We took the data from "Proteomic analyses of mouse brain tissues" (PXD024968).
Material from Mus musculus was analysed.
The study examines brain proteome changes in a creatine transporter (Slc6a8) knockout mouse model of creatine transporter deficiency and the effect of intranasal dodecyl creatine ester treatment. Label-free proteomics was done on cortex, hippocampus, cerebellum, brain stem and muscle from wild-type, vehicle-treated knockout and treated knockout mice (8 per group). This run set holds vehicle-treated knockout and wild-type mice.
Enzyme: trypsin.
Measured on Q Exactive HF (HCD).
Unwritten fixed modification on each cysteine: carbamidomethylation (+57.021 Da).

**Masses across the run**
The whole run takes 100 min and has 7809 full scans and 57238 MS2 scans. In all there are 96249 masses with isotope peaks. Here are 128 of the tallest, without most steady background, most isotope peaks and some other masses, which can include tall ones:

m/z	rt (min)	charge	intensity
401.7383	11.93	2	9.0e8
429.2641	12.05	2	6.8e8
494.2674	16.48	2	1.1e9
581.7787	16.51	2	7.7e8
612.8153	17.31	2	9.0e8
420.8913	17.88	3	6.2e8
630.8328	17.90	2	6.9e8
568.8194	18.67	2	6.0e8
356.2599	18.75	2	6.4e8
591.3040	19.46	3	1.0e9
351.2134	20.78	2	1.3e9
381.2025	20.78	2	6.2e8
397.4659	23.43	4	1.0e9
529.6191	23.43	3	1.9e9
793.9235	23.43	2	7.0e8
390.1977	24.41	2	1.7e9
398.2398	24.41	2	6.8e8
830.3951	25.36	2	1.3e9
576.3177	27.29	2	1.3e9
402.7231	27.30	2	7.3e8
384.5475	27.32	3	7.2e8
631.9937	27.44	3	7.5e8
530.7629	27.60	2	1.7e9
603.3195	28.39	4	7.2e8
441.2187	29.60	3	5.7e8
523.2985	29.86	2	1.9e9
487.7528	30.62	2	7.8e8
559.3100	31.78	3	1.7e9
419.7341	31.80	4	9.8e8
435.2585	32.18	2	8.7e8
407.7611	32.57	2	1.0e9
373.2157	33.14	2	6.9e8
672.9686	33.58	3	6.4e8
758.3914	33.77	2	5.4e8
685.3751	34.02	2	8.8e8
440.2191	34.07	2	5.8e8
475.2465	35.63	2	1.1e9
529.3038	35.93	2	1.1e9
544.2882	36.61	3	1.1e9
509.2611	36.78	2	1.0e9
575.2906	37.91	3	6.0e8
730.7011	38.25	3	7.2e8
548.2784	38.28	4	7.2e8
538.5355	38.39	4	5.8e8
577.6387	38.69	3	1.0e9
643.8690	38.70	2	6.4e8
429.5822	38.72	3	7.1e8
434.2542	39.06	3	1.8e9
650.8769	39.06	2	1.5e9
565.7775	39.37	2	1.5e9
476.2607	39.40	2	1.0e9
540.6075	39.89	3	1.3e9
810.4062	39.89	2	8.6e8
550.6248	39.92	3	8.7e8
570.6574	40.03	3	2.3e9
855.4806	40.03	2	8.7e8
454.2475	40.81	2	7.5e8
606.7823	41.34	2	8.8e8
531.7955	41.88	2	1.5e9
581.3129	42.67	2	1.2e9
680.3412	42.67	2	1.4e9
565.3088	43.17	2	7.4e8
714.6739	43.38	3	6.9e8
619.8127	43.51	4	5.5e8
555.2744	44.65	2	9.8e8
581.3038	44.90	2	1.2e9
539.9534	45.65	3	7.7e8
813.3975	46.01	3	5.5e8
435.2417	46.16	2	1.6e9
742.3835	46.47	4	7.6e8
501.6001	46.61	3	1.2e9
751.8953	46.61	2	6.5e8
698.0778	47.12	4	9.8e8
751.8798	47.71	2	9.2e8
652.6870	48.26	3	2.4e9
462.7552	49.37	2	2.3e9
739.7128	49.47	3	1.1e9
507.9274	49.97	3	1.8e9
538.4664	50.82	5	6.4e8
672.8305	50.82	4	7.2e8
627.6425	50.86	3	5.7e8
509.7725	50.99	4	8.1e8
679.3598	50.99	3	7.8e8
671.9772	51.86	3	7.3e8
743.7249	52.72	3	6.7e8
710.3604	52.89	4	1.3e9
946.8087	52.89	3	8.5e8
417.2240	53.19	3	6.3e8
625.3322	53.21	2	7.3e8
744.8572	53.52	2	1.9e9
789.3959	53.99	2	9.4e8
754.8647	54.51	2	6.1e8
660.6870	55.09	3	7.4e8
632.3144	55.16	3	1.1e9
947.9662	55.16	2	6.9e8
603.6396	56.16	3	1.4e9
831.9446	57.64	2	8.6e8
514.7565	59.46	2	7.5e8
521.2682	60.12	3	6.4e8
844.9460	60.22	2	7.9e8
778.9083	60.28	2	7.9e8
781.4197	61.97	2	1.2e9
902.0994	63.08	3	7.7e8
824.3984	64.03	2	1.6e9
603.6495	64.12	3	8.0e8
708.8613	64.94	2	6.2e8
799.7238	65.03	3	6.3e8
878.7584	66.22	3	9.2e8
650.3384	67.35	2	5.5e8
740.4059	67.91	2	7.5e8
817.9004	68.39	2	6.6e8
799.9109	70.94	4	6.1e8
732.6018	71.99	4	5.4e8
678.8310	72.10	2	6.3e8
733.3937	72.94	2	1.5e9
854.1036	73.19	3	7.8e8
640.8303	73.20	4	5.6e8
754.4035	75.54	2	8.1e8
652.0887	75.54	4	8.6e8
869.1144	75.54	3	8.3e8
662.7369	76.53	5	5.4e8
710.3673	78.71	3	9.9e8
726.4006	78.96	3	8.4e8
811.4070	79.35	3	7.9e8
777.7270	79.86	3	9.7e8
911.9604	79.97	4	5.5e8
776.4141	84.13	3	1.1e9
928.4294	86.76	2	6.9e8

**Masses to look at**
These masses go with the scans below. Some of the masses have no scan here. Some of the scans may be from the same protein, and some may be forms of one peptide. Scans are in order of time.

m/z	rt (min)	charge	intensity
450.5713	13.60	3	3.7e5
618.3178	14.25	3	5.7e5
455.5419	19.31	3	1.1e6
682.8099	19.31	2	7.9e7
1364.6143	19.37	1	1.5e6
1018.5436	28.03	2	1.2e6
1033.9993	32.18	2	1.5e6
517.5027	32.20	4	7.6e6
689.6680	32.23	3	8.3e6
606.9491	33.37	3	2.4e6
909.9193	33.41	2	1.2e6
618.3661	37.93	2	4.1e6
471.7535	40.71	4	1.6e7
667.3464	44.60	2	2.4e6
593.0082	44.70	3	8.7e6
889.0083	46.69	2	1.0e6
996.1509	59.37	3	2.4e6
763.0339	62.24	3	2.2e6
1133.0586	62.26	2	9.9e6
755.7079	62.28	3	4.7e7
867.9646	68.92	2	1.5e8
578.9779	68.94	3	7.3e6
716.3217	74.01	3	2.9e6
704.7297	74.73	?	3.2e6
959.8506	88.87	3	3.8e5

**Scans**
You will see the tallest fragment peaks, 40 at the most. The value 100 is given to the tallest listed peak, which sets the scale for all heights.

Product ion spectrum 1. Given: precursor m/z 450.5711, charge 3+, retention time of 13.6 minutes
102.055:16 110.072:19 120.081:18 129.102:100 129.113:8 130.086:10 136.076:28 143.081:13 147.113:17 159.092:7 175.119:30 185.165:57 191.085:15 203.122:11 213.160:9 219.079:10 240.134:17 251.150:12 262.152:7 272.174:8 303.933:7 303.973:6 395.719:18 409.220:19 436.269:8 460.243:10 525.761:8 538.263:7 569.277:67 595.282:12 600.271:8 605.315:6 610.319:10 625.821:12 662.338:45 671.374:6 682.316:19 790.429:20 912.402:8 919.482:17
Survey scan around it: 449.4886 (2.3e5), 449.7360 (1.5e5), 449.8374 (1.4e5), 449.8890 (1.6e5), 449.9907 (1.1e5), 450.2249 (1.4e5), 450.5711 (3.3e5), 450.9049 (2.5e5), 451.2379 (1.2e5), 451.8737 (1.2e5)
Top candidate: VISMEKGGNMKR [0.99]
Source protein: Creatine kinase S-type, mitochondrial (Ckmt2, Q6P8J7) (or a close relative)
Fragment ions: [(102.055, "imm(E)"), (129.113, "imm(R)"), (175.119, "y1"), (185.165, "a2"), (191.085, "int(SM-CO)"), (213.160, "b2"), (219.079, "int(SM)"), (395.719, "y7^2"), (460.243, "y8^2"), (525.761, "y9^2"), (569.277, "y10^2"), (605.315, "y5"), (625.821, "y11^2"), (662.338, "y6"), (790.429, "y7"), (919.482, "y8")]

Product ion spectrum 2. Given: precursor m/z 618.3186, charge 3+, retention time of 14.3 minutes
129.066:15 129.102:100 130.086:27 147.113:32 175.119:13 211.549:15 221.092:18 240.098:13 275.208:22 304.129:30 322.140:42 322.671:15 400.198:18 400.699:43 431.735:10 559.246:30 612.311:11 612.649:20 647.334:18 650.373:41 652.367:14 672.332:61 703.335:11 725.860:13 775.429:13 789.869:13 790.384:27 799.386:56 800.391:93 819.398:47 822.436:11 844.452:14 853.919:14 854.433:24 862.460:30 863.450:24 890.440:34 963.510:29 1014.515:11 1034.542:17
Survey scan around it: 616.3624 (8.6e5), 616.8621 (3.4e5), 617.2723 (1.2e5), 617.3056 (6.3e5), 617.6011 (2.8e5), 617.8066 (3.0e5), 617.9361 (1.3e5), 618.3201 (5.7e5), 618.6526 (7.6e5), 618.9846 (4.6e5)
Top candidate: YKSYSPYDMLESIKK at M+1 [0.30]; LTDFGLSKEAIDHEKK and a sodium ion in place of a proton (+21.982 Da), position not fixed by the fragments [0.20]; anything else [0.50]
Different peptides fit this precursor.
Fragment ions, taking the likeliest candidate: [(129.102, "y1-H2O"), (130.086, "y1-NH3"), (147.113, "y1"), (275.208, "y2"), (559.246, "b9-H2O^2"), (612.311, "y10^2"), (647.334, "y11-NH3^2"), (963.510, "y8")]

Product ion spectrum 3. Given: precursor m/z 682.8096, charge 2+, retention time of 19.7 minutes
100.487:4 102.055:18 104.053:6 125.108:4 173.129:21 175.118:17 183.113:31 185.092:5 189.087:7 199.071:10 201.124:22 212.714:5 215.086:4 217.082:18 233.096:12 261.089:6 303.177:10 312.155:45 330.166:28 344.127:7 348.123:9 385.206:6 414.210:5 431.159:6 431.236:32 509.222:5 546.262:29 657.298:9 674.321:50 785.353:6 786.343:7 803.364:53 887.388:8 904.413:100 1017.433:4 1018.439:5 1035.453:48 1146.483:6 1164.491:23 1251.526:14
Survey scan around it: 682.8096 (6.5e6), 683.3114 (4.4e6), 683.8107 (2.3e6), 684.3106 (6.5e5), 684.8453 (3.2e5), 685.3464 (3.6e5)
Top candidate: LSEMTEQDQQR [0.99]
Source protein: Creatine kinase S-type, mitochondrial (Ckmt2, Q6P8J7)
Fragment ions: [(102.055, "imm(E)"), (104.053, "imm(M)"), (173.129, "a2"), (175.118, "y1"), (183.113, "b2-H2O"), (189.087, "int(SE-CO)"), (199.071, "int(SE-H2O)"), (201.124, "b2"), (215.086, "int(MT-H2O)"), (217.082, "int(SE)"), (233.096, "int(MT)"), (261.089, "int(EM)"), (303.177, "y2"), (312.155, "b3-H2O"), (330.166, "b3"), (348.123, "int(SEM)"), (414.210, "y3-NH3"), (431.236, "y3"), (509.222, "y8-H2O^2"), (546.262, "y4"), (657.298, "y5-NH3"), (674.321, "y5"), (785.353, "y6-H2O"), (786.343, "y6-NH3"), (803.364, "y6"), (887.388, "y7-NH3"), (904.413, "y7"), (1017.433, "y8-H2O"), (1018.439, "y8-H2O isotope"), (1035.453, "y8"), (1146.483, "y9-H2O"), (1164.491, "y9"), (1251.526, "y10")]

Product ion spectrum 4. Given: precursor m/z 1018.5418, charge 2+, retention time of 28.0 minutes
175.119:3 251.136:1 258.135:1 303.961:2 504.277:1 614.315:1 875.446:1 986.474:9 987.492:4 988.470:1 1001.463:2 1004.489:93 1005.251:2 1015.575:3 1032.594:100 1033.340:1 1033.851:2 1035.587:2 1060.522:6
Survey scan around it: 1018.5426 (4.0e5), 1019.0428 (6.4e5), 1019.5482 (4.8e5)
Top candidate: no reliable match

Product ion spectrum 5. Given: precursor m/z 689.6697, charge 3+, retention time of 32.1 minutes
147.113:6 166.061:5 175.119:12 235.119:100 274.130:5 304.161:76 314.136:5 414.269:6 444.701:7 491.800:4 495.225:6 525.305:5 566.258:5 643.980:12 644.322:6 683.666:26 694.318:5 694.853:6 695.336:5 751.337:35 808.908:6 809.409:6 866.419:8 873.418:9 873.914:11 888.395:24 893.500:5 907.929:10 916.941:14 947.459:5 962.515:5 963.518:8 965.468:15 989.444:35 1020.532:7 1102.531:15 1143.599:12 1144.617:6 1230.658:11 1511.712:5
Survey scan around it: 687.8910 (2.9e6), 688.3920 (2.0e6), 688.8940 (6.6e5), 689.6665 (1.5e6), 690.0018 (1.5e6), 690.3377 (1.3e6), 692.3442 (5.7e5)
Top candidate: HPTDLDASKITHGQFDER [0.99]
Source protein: Creatine kinase S-type, mitochondrial (Ckmt2, Q6P8J7)
Fragment ions: [(175.119, "y1"), (235.119, "b2"), (304.161, "y2"), (314.136, "int(PTD)"), (444.701, "y7^2"), (495.225, "y8^2"), (566.258, "y4"), (643.980, "y17^3"), (683.666, "prec-H2O^3"), (694.318, "y5"), (694.853, "y12^2"), (751.337, "y6"), (808.908, "y14^2"), (809.409, "y14^2 isotope"), (866.419, "y15^2"), (873.418, "b16-H2O^2"), (873.914, "b16-NH3^2"), (888.395, "y7"), (907.929, "y16-H2O^2"), (916.941, "y16^2"), (947.459, "b9-H2O"), (965.468, "b9"), (989.444, "y8"), (1102.531, "y9")]

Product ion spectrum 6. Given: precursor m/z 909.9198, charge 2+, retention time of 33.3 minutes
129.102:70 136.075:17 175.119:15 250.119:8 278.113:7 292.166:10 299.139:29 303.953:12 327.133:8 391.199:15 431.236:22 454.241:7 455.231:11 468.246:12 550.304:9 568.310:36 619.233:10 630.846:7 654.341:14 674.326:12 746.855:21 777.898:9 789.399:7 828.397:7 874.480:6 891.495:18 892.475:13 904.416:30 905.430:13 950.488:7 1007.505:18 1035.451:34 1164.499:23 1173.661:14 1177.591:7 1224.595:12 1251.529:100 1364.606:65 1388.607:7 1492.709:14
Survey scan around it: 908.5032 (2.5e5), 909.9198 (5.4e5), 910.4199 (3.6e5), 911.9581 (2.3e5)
Against scan 3, this peptide measures about 454.22 Da heavier. Shared peaks include that scan's y1, y3, y5, y7, y8, y9 and y10.
Top candidate: YYKLSEMTEQDQQR [0.99]
Source protein: Creatine kinase S-type, mitochondrial (Ckmt2, Q6P8J7)
Fragment ions: [(136.075, "imm(Y)"), (175.119, "y1"), (292.166, "int(YK)"), (299.139, "a2"), (327.133, "b2"), (431.236, "y3"), (455.231, "b3"), (550.304, "b4-H2O"), (568.310, "b4"), (674.326, "y5"), (746.855, "y12^2"), (828.397, "y13^2"), (904.416, "y7"), (1035.451, "y8"), (1164.499, "y9"), (1251.529, "y10"), (1364.606, "y11"), (1388.607, "b11"), (1492.709, "y12")]

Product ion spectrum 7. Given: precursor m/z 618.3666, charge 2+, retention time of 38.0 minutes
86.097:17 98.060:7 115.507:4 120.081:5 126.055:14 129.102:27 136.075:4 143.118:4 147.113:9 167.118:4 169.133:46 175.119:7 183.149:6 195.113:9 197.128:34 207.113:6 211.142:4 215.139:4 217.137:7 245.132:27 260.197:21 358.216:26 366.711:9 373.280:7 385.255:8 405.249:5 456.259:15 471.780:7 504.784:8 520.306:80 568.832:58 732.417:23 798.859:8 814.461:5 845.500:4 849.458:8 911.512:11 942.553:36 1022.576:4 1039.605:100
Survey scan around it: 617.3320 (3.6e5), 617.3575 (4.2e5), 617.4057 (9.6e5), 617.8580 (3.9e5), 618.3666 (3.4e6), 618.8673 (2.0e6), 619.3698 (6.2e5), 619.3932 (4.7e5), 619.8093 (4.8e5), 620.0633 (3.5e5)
Top candidate: VPPPLPQFGRK [0.99]
Source protein: Creatine kinase S-type, mitochondrial (Ckmt2, Q6P8J7)
Fragment ions: [(86.097, "imm(L/I)"), (120.081, "imm(F)"), (129.102, "y1-H2O"), (147.113, "y1"), (167.118, "int(PP-CO)"), (169.133, "a2"), (183.149, "int(PL-CO)"), (195.113, "int(PP)"), (197.128, "b2"), (211.142, "int(PL)"), (366.711, "y6^2"), (405.249, "int(PPPL)"), (471.780, "y8^2"), (520.306, "y9^2"), (568.832, "y10^2"), (732.417, "y6"), (845.500, "y7"), (942.553, "y8"), (1022.576, "y9-NH3"), (1039.605, "y9")]

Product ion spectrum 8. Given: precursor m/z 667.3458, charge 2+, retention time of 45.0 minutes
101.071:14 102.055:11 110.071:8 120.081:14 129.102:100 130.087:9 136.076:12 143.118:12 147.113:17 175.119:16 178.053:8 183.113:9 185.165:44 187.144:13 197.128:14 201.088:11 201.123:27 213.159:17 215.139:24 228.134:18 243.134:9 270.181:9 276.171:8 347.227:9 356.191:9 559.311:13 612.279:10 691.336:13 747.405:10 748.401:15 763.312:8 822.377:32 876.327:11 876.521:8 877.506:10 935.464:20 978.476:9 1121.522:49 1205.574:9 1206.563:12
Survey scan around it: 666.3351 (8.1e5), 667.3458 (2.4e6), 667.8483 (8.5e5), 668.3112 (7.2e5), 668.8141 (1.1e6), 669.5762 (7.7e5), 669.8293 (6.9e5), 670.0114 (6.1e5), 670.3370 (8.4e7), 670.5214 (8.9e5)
Top candidate: LVGEIMQETGTR [0.99]
Source protein: Vigilin (Hdlbp, Q8VDJ3)
Fragment ions: [(101.071, "imm(Q)"), (102.055, "imm(E)"), (175.119, "y1"), (185.165, "a2"), (213.159, "b2"), (270.181, "b3"), (691.336, "y6"), (822.377, "y7"), (935.464, "y8"), (1121.522, "y10")]

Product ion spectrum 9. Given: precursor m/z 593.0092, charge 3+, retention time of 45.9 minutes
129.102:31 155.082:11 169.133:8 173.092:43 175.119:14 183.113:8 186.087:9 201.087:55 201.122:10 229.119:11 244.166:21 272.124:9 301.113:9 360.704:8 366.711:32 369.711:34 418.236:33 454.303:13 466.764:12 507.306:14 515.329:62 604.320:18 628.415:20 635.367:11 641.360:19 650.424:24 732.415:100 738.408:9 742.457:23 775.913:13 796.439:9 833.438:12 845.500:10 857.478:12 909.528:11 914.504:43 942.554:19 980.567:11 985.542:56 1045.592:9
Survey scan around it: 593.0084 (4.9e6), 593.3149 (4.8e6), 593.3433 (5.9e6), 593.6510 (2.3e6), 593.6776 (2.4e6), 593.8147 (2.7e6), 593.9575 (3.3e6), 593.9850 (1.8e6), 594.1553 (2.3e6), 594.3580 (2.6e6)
Relative to scan 7, this peptide measures about 541.29 Da heavier. The peaks in common include scan 7's y6, y6^2, y7 and y8. Moved by the same mass: that scan's b2 to 738.408 (b7 here).
Top candidate: GQDIKVPPPLPQFGRK [0.99]
Source protein: Creatine kinase S-type, mitochondrial (Ckmt2, Q6P8J7)
Fragment ions: [(129.102, "y1-H2O"), (186.087, "b2"), (201.122, "int(DI-CO)"), (229.119, "int(DI)"), (301.113, "b3"), (360.704, "b7-H2O^2"), (366.711, "y6^2"), (369.711, "b7^2"), (418.236, "b8^2"), (466.764, "b9^2"), (507.306, "y4"), (635.367, "y5"), (641.360, "b6"), (732.415, "y6"), (738.408, "b7"), (845.500, "y7"), (914.504, "b9-H2O"), (942.554, "y8"), (1045.592, "b10")]

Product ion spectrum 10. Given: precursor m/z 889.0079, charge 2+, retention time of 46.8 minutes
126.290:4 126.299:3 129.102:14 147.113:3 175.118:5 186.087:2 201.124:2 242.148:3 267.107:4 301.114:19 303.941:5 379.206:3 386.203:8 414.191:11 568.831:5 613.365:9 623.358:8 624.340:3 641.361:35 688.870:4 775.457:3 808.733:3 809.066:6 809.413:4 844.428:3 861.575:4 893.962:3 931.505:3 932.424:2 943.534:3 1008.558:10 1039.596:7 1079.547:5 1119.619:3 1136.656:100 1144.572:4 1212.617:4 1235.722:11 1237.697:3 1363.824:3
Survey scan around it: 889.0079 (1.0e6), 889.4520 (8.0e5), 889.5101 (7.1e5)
The same neutral mass as scan 9, in a different charge state. The peaks in common include scan 9's b2, b3 and b6.
Top candidate: GQDIKVPPPLPQFGRK [0.90]
Source protein: Creatine kinase S-type, mitochondrial (Ckmt2, Q6P8J7)
Fragment ions: [(129.102, "y1-H2O"), (147.113, "y1"), (186.087, "b2"), (301.114, "b3"), (568.831, "y10^2"), (613.365, "a6"), (623.358, "b6-H2O"), (624.340, "b6-NH3"), (641.361, "b6"), (1039.596, "y9"), (1119.619, "y10-NH3"), (1136.656, "y10"), (1235.722, "y11"), (1363.824, "y12")]

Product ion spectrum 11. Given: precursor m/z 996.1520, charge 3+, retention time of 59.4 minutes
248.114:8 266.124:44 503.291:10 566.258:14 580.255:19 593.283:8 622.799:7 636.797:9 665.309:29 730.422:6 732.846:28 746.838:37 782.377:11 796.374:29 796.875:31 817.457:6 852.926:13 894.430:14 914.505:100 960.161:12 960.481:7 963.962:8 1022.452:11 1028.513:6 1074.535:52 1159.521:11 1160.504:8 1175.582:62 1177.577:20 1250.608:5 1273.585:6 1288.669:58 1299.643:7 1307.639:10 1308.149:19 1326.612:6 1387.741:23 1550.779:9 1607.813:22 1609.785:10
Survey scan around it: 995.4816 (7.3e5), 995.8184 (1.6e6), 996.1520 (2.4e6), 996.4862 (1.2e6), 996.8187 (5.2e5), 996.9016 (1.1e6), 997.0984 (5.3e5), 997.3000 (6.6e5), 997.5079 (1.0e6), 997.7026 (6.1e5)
Top candidate: GWEFM(ox)WNERLGYILTCPSNLGTGLR [0.90]
Source protein: Creatine kinase S-type, mitochondrial (Ckmt2, Q6P8J7) (or a close relative)
Fragment ions: [(503.291, "y5"), (730.422, "y7"), (817.457, "y8"), (914.505, "y9"), (1074.535, "y10"), (1175.582, "y11"), (1288.669, "y12"), (1307.639, "y22^2"), (1308.149, "y22^2 isotope")]

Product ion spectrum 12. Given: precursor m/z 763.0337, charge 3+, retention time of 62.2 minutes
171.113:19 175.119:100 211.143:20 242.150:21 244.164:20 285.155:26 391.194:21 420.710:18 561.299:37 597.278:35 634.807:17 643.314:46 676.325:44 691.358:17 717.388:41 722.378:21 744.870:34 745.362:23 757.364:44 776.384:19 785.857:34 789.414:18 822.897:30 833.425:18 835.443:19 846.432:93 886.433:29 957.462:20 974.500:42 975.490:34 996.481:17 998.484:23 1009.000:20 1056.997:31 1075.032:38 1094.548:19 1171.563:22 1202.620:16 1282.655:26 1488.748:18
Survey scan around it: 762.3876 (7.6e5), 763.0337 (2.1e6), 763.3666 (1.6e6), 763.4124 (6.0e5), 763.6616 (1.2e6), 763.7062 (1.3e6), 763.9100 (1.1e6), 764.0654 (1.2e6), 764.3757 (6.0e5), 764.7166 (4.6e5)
Top candidate: RGTGGVDTAAVADVYDISNIDR with a sodium ion in place of a proton (+21.982 Da) (unlocalised) [0.40]; anything else [0.60]
Source protein: Creatine kinase S-type, mitochondrial (Ckmt2, Q6P8J7), if the peptide is right
Fragment ions: [(175.119, "y1"), (242.150, "int(AAV)"), (597.278, "b13^2"), (643.314, "b7"), (717.388, "y6"), (757.364, "prec-NH3^3"), (785.857, "b16^2"), (822.897, "y15^2"), (886.433, "b10"), (1056.997, "b21^2"), (1094.548, "y9")]

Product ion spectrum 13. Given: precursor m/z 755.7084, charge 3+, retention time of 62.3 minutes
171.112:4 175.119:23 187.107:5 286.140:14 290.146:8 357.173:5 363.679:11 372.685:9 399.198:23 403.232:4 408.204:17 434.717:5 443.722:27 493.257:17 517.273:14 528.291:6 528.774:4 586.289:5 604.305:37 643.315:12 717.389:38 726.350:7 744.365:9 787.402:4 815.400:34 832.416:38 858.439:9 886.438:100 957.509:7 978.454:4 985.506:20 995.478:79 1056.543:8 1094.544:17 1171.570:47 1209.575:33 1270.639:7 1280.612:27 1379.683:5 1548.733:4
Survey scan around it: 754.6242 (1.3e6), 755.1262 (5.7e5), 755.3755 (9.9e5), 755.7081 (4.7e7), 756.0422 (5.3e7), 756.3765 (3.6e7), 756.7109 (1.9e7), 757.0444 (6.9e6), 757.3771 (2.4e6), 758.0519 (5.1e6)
Top candidate: RGTGGVDTAAVADVYDISNIDR [0.99]
Source protein: Creatine kinase S-type, mitochondrial (Ckmt2, Q6P8J7)
Fragment ions: [(171.112, "int(AV)"), (175.119, "y1"), (286.140, "int(VAD)"), (290.146, "y2"), (363.679, "b8-H2O^2"), (372.685, "b8^2"), (399.198, "b9-H2O^2"), (403.232, "y3"), (408.204, "b9^2"), (434.717, "b10-H2O^2"), (443.722, "b10^2"), (493.257, "b11^2"), (517.273, "y4"), (528.291, "b6"), (528.774, "b12^2"), (586.289, "b13^2"), (604.305, "y5"), (643.315, "b7"), (717.389, "y6"), (726.350, "b8-H2O"), (744.365, "b8"), (787.402, "a9"), (815.400, "b9"), (832.416, "y7"), (858.439, "a10"), (886.438, "b10"), (957.509, "a11"), (978.454, "y8-NH3"), (985.506, "b11"), (995.478, "y8"), (1056.543, "b12"), (1094.544, "y9"), (1171.570, "b13"), (1209.575, "y10"), (1270.639, "b14"), (1280.612, "y11"), (1379.683, "y12"), (1548.733, "b16")]

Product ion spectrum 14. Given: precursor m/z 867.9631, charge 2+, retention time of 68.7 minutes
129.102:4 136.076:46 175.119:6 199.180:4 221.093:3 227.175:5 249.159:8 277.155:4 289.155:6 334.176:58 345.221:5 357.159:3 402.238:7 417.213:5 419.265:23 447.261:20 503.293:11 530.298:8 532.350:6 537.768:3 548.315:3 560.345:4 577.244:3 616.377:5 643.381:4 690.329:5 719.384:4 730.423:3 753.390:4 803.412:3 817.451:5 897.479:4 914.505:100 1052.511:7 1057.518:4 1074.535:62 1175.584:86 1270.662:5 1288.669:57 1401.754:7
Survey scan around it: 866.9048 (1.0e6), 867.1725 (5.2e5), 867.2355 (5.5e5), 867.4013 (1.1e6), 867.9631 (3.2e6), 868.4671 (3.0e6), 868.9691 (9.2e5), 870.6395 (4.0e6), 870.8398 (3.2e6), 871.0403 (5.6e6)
Compared with scan 11, the neutral mass is about 1251.52 Da lighter. Shared peaks include scan 11's y5, y7, y8, y9, y10, y11 and y12.
Top candidate: LGYILTCPSNLGTGLR [0.99]
Source protein: Creatine kinase S-type, mitochondrial (Ckmt2, Q6P8J7) (or a close relative)
Fragment ions: [(136.076, "imm(Y)"), (175.119, "y1"), (199.180, "int(IL-CO)"), (221.093, "int(GY)"), (227.175, "int(IL)"), (249.159, "int(YI-CO)"), (277.155, "int(YI)"), (334.176, "b3"), (345.221, "y3"), (419.265, "a4"), (447.261, "b4"), (503.293, "y5"), (532.350, "a5"), (537.768, "y10^2"), (560.345, "b5"), (616.377, "y6"), (643.381, "b6-H2O"), (730.423, "y7"), (803.412, "b7-H2O"), (817.451, "y8"), (897.479, "y9-NH3"), (914.505, "y9"), (1057.518, "y10-NH3"), (1074.535, "y10"), (1175.584, "y11"), (1270.662, "y12-H2O"), (1288.669, "y12"), (1401.754, "y13")]

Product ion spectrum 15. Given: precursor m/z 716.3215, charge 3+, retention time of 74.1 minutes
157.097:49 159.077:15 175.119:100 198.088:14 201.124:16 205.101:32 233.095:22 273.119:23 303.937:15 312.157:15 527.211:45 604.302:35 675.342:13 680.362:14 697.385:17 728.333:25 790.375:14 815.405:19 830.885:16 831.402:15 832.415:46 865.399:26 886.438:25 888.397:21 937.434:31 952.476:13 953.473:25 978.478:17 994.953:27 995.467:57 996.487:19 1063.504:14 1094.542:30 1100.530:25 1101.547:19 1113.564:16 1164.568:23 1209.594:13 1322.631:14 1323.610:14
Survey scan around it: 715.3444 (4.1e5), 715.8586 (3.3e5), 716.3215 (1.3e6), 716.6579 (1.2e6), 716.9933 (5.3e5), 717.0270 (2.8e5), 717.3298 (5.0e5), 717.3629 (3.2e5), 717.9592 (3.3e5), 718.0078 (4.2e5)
Top candidate: GTGGVDTAAVADVYDISNIDR with a calcium ion in place of two protons (+37.947 Da) (unlocalised) [0.40]; anything else [0.60]
Source protein: Creatine kinase S-type, mitochondrial (Ckmt2, Q6P8J7), if the peptide is right
Fragment ions: [(157.097, "int(GV)"), (159.077, "b2"), (175.119, "y1"), (198.088, "b3-H2O"), (201.124, "int(IS)"), (273.119, "b4"), (604.302, "y5"), (815.405, "y7-NH3"), (832.415, "y7"), (888.397, "y16^2"), (994.953, "y19^2"), (995.467, "y8"), (1094.542, "y9"), (1209.594, "y10")]

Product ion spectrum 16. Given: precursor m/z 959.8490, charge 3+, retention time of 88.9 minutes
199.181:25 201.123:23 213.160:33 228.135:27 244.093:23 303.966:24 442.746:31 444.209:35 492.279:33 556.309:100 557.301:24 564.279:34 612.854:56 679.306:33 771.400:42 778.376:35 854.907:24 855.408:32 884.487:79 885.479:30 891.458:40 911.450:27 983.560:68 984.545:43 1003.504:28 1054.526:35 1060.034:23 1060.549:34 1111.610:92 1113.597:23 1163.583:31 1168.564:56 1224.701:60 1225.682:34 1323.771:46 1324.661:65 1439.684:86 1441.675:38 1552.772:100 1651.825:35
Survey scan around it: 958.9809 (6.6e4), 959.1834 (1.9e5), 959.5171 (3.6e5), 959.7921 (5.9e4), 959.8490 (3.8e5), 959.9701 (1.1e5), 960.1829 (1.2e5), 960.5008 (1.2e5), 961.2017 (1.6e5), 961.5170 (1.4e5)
Top candidate: IGRSEVELVQIVIDGVNYLVDCEKK at M+2 [0.99]
Source protein: Creatine kinase S-type, mitochondrial (Ckmt2, Q6P8J7)
Fragment ions: [(213.160, "int(LV)"), (228.135, "int(VQ)"), (442.746, "b8^2"), (492.279, "b9^2"), (556.309, "b10^2"), (564.279, "y4"), (612.854, "b11^2"), (679.306, "y5"), (771.400, "b7"), (778.376, "y6"), (884.487, "b8"), (891.458, "y7"), (983.560, "b9"), (1054.526, "y8"), (1111.610, "b10"), (1168.564, "y9"), (1224.701, "b11"), (1323.771, "b12"), (1324.661, "y11"), (1439.684, "y12"), (1552.772, "y13"), (1651.825, "y14")]

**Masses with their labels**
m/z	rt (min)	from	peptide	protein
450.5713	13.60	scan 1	VISMEKGGNMKR	Ckmt2 (or a close relative)
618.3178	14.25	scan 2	YKSYSPYDMLESIKK at M+1 (only a guess)	-
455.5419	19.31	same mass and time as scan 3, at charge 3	LSEMTEQDQQR	Ckmt2
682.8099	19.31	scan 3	LSEMTEQDQQR	Ckmt2
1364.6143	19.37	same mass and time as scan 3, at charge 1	LSEMTEQDQQR	Ckmt2
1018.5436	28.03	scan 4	unassigned	-
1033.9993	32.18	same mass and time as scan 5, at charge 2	HPTDLDASKITHGQFDER	Ckmt2
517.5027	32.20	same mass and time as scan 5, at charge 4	HPTDLDASKITHGQFDER	Ckmt2
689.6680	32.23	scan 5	HPTDLDASKITHGQFDER	Ckmt2
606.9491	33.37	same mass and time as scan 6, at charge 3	YYKLSEMTEQDQQR	Ckmt2
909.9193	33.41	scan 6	YYKLSEMTEQDQQR	Ckmt2
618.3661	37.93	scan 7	VPPPLPQFGRK	Ckmt2
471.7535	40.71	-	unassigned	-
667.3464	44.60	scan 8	LVGEIMQETGTR	Hdlbp
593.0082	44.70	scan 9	GQDIKVPPPLPQFGRK	Ckmt2
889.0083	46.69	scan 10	GQDIKVPPPLPQFGRK	Ckmt2
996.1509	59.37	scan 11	GWEFM(ox)WNERLGYILTCPSNLGTGLR	Ckmt2 (or a close relative)
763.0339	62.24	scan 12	RGTGGVDTAAVADVYDISNIDR and a sodium ion in place of a proton (+21.982 Da), position not fixed by the fragments (only a guess)	Ckmt2, if the peptide is right
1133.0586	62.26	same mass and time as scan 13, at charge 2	RGTGGVDTAAVADVYDISNIDR	Ckmt2
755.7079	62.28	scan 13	RGTGGVDTAAVADVYDISNIDR	Ckmt2
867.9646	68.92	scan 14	LGYILTCPSNLGTGLR	Ckmt2 (or a close relative)
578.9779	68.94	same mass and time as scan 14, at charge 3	LGYILTCPSNLGTGLR	Ckmt2 (or a close relative)
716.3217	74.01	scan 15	GTGGVDTAAVADVYDISNIDR + a calcium ion in place of two protons (+37.947 Da) (site open) (only a guess)	Ckmt2, if the peptide is right
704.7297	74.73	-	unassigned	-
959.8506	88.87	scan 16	IGRSEVELVQIVIDGVNYLVDCEKK at M+2	Ckmt2

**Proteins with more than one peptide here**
- Scans 1, 3, 5, 6, 7, 9, 10, 11, 13, 14 and 16: 10 peptides of Creatine kinase S-type, mitochondrial (Ckmt2, Q6P8J7). These scans cover residues 141-158, 207-220, 271-282, 302-326, 354-400 and 404-419 of its 419 residues. 3 of the peptides could also come from a close relative. Scans 12 and 15 may belong here too.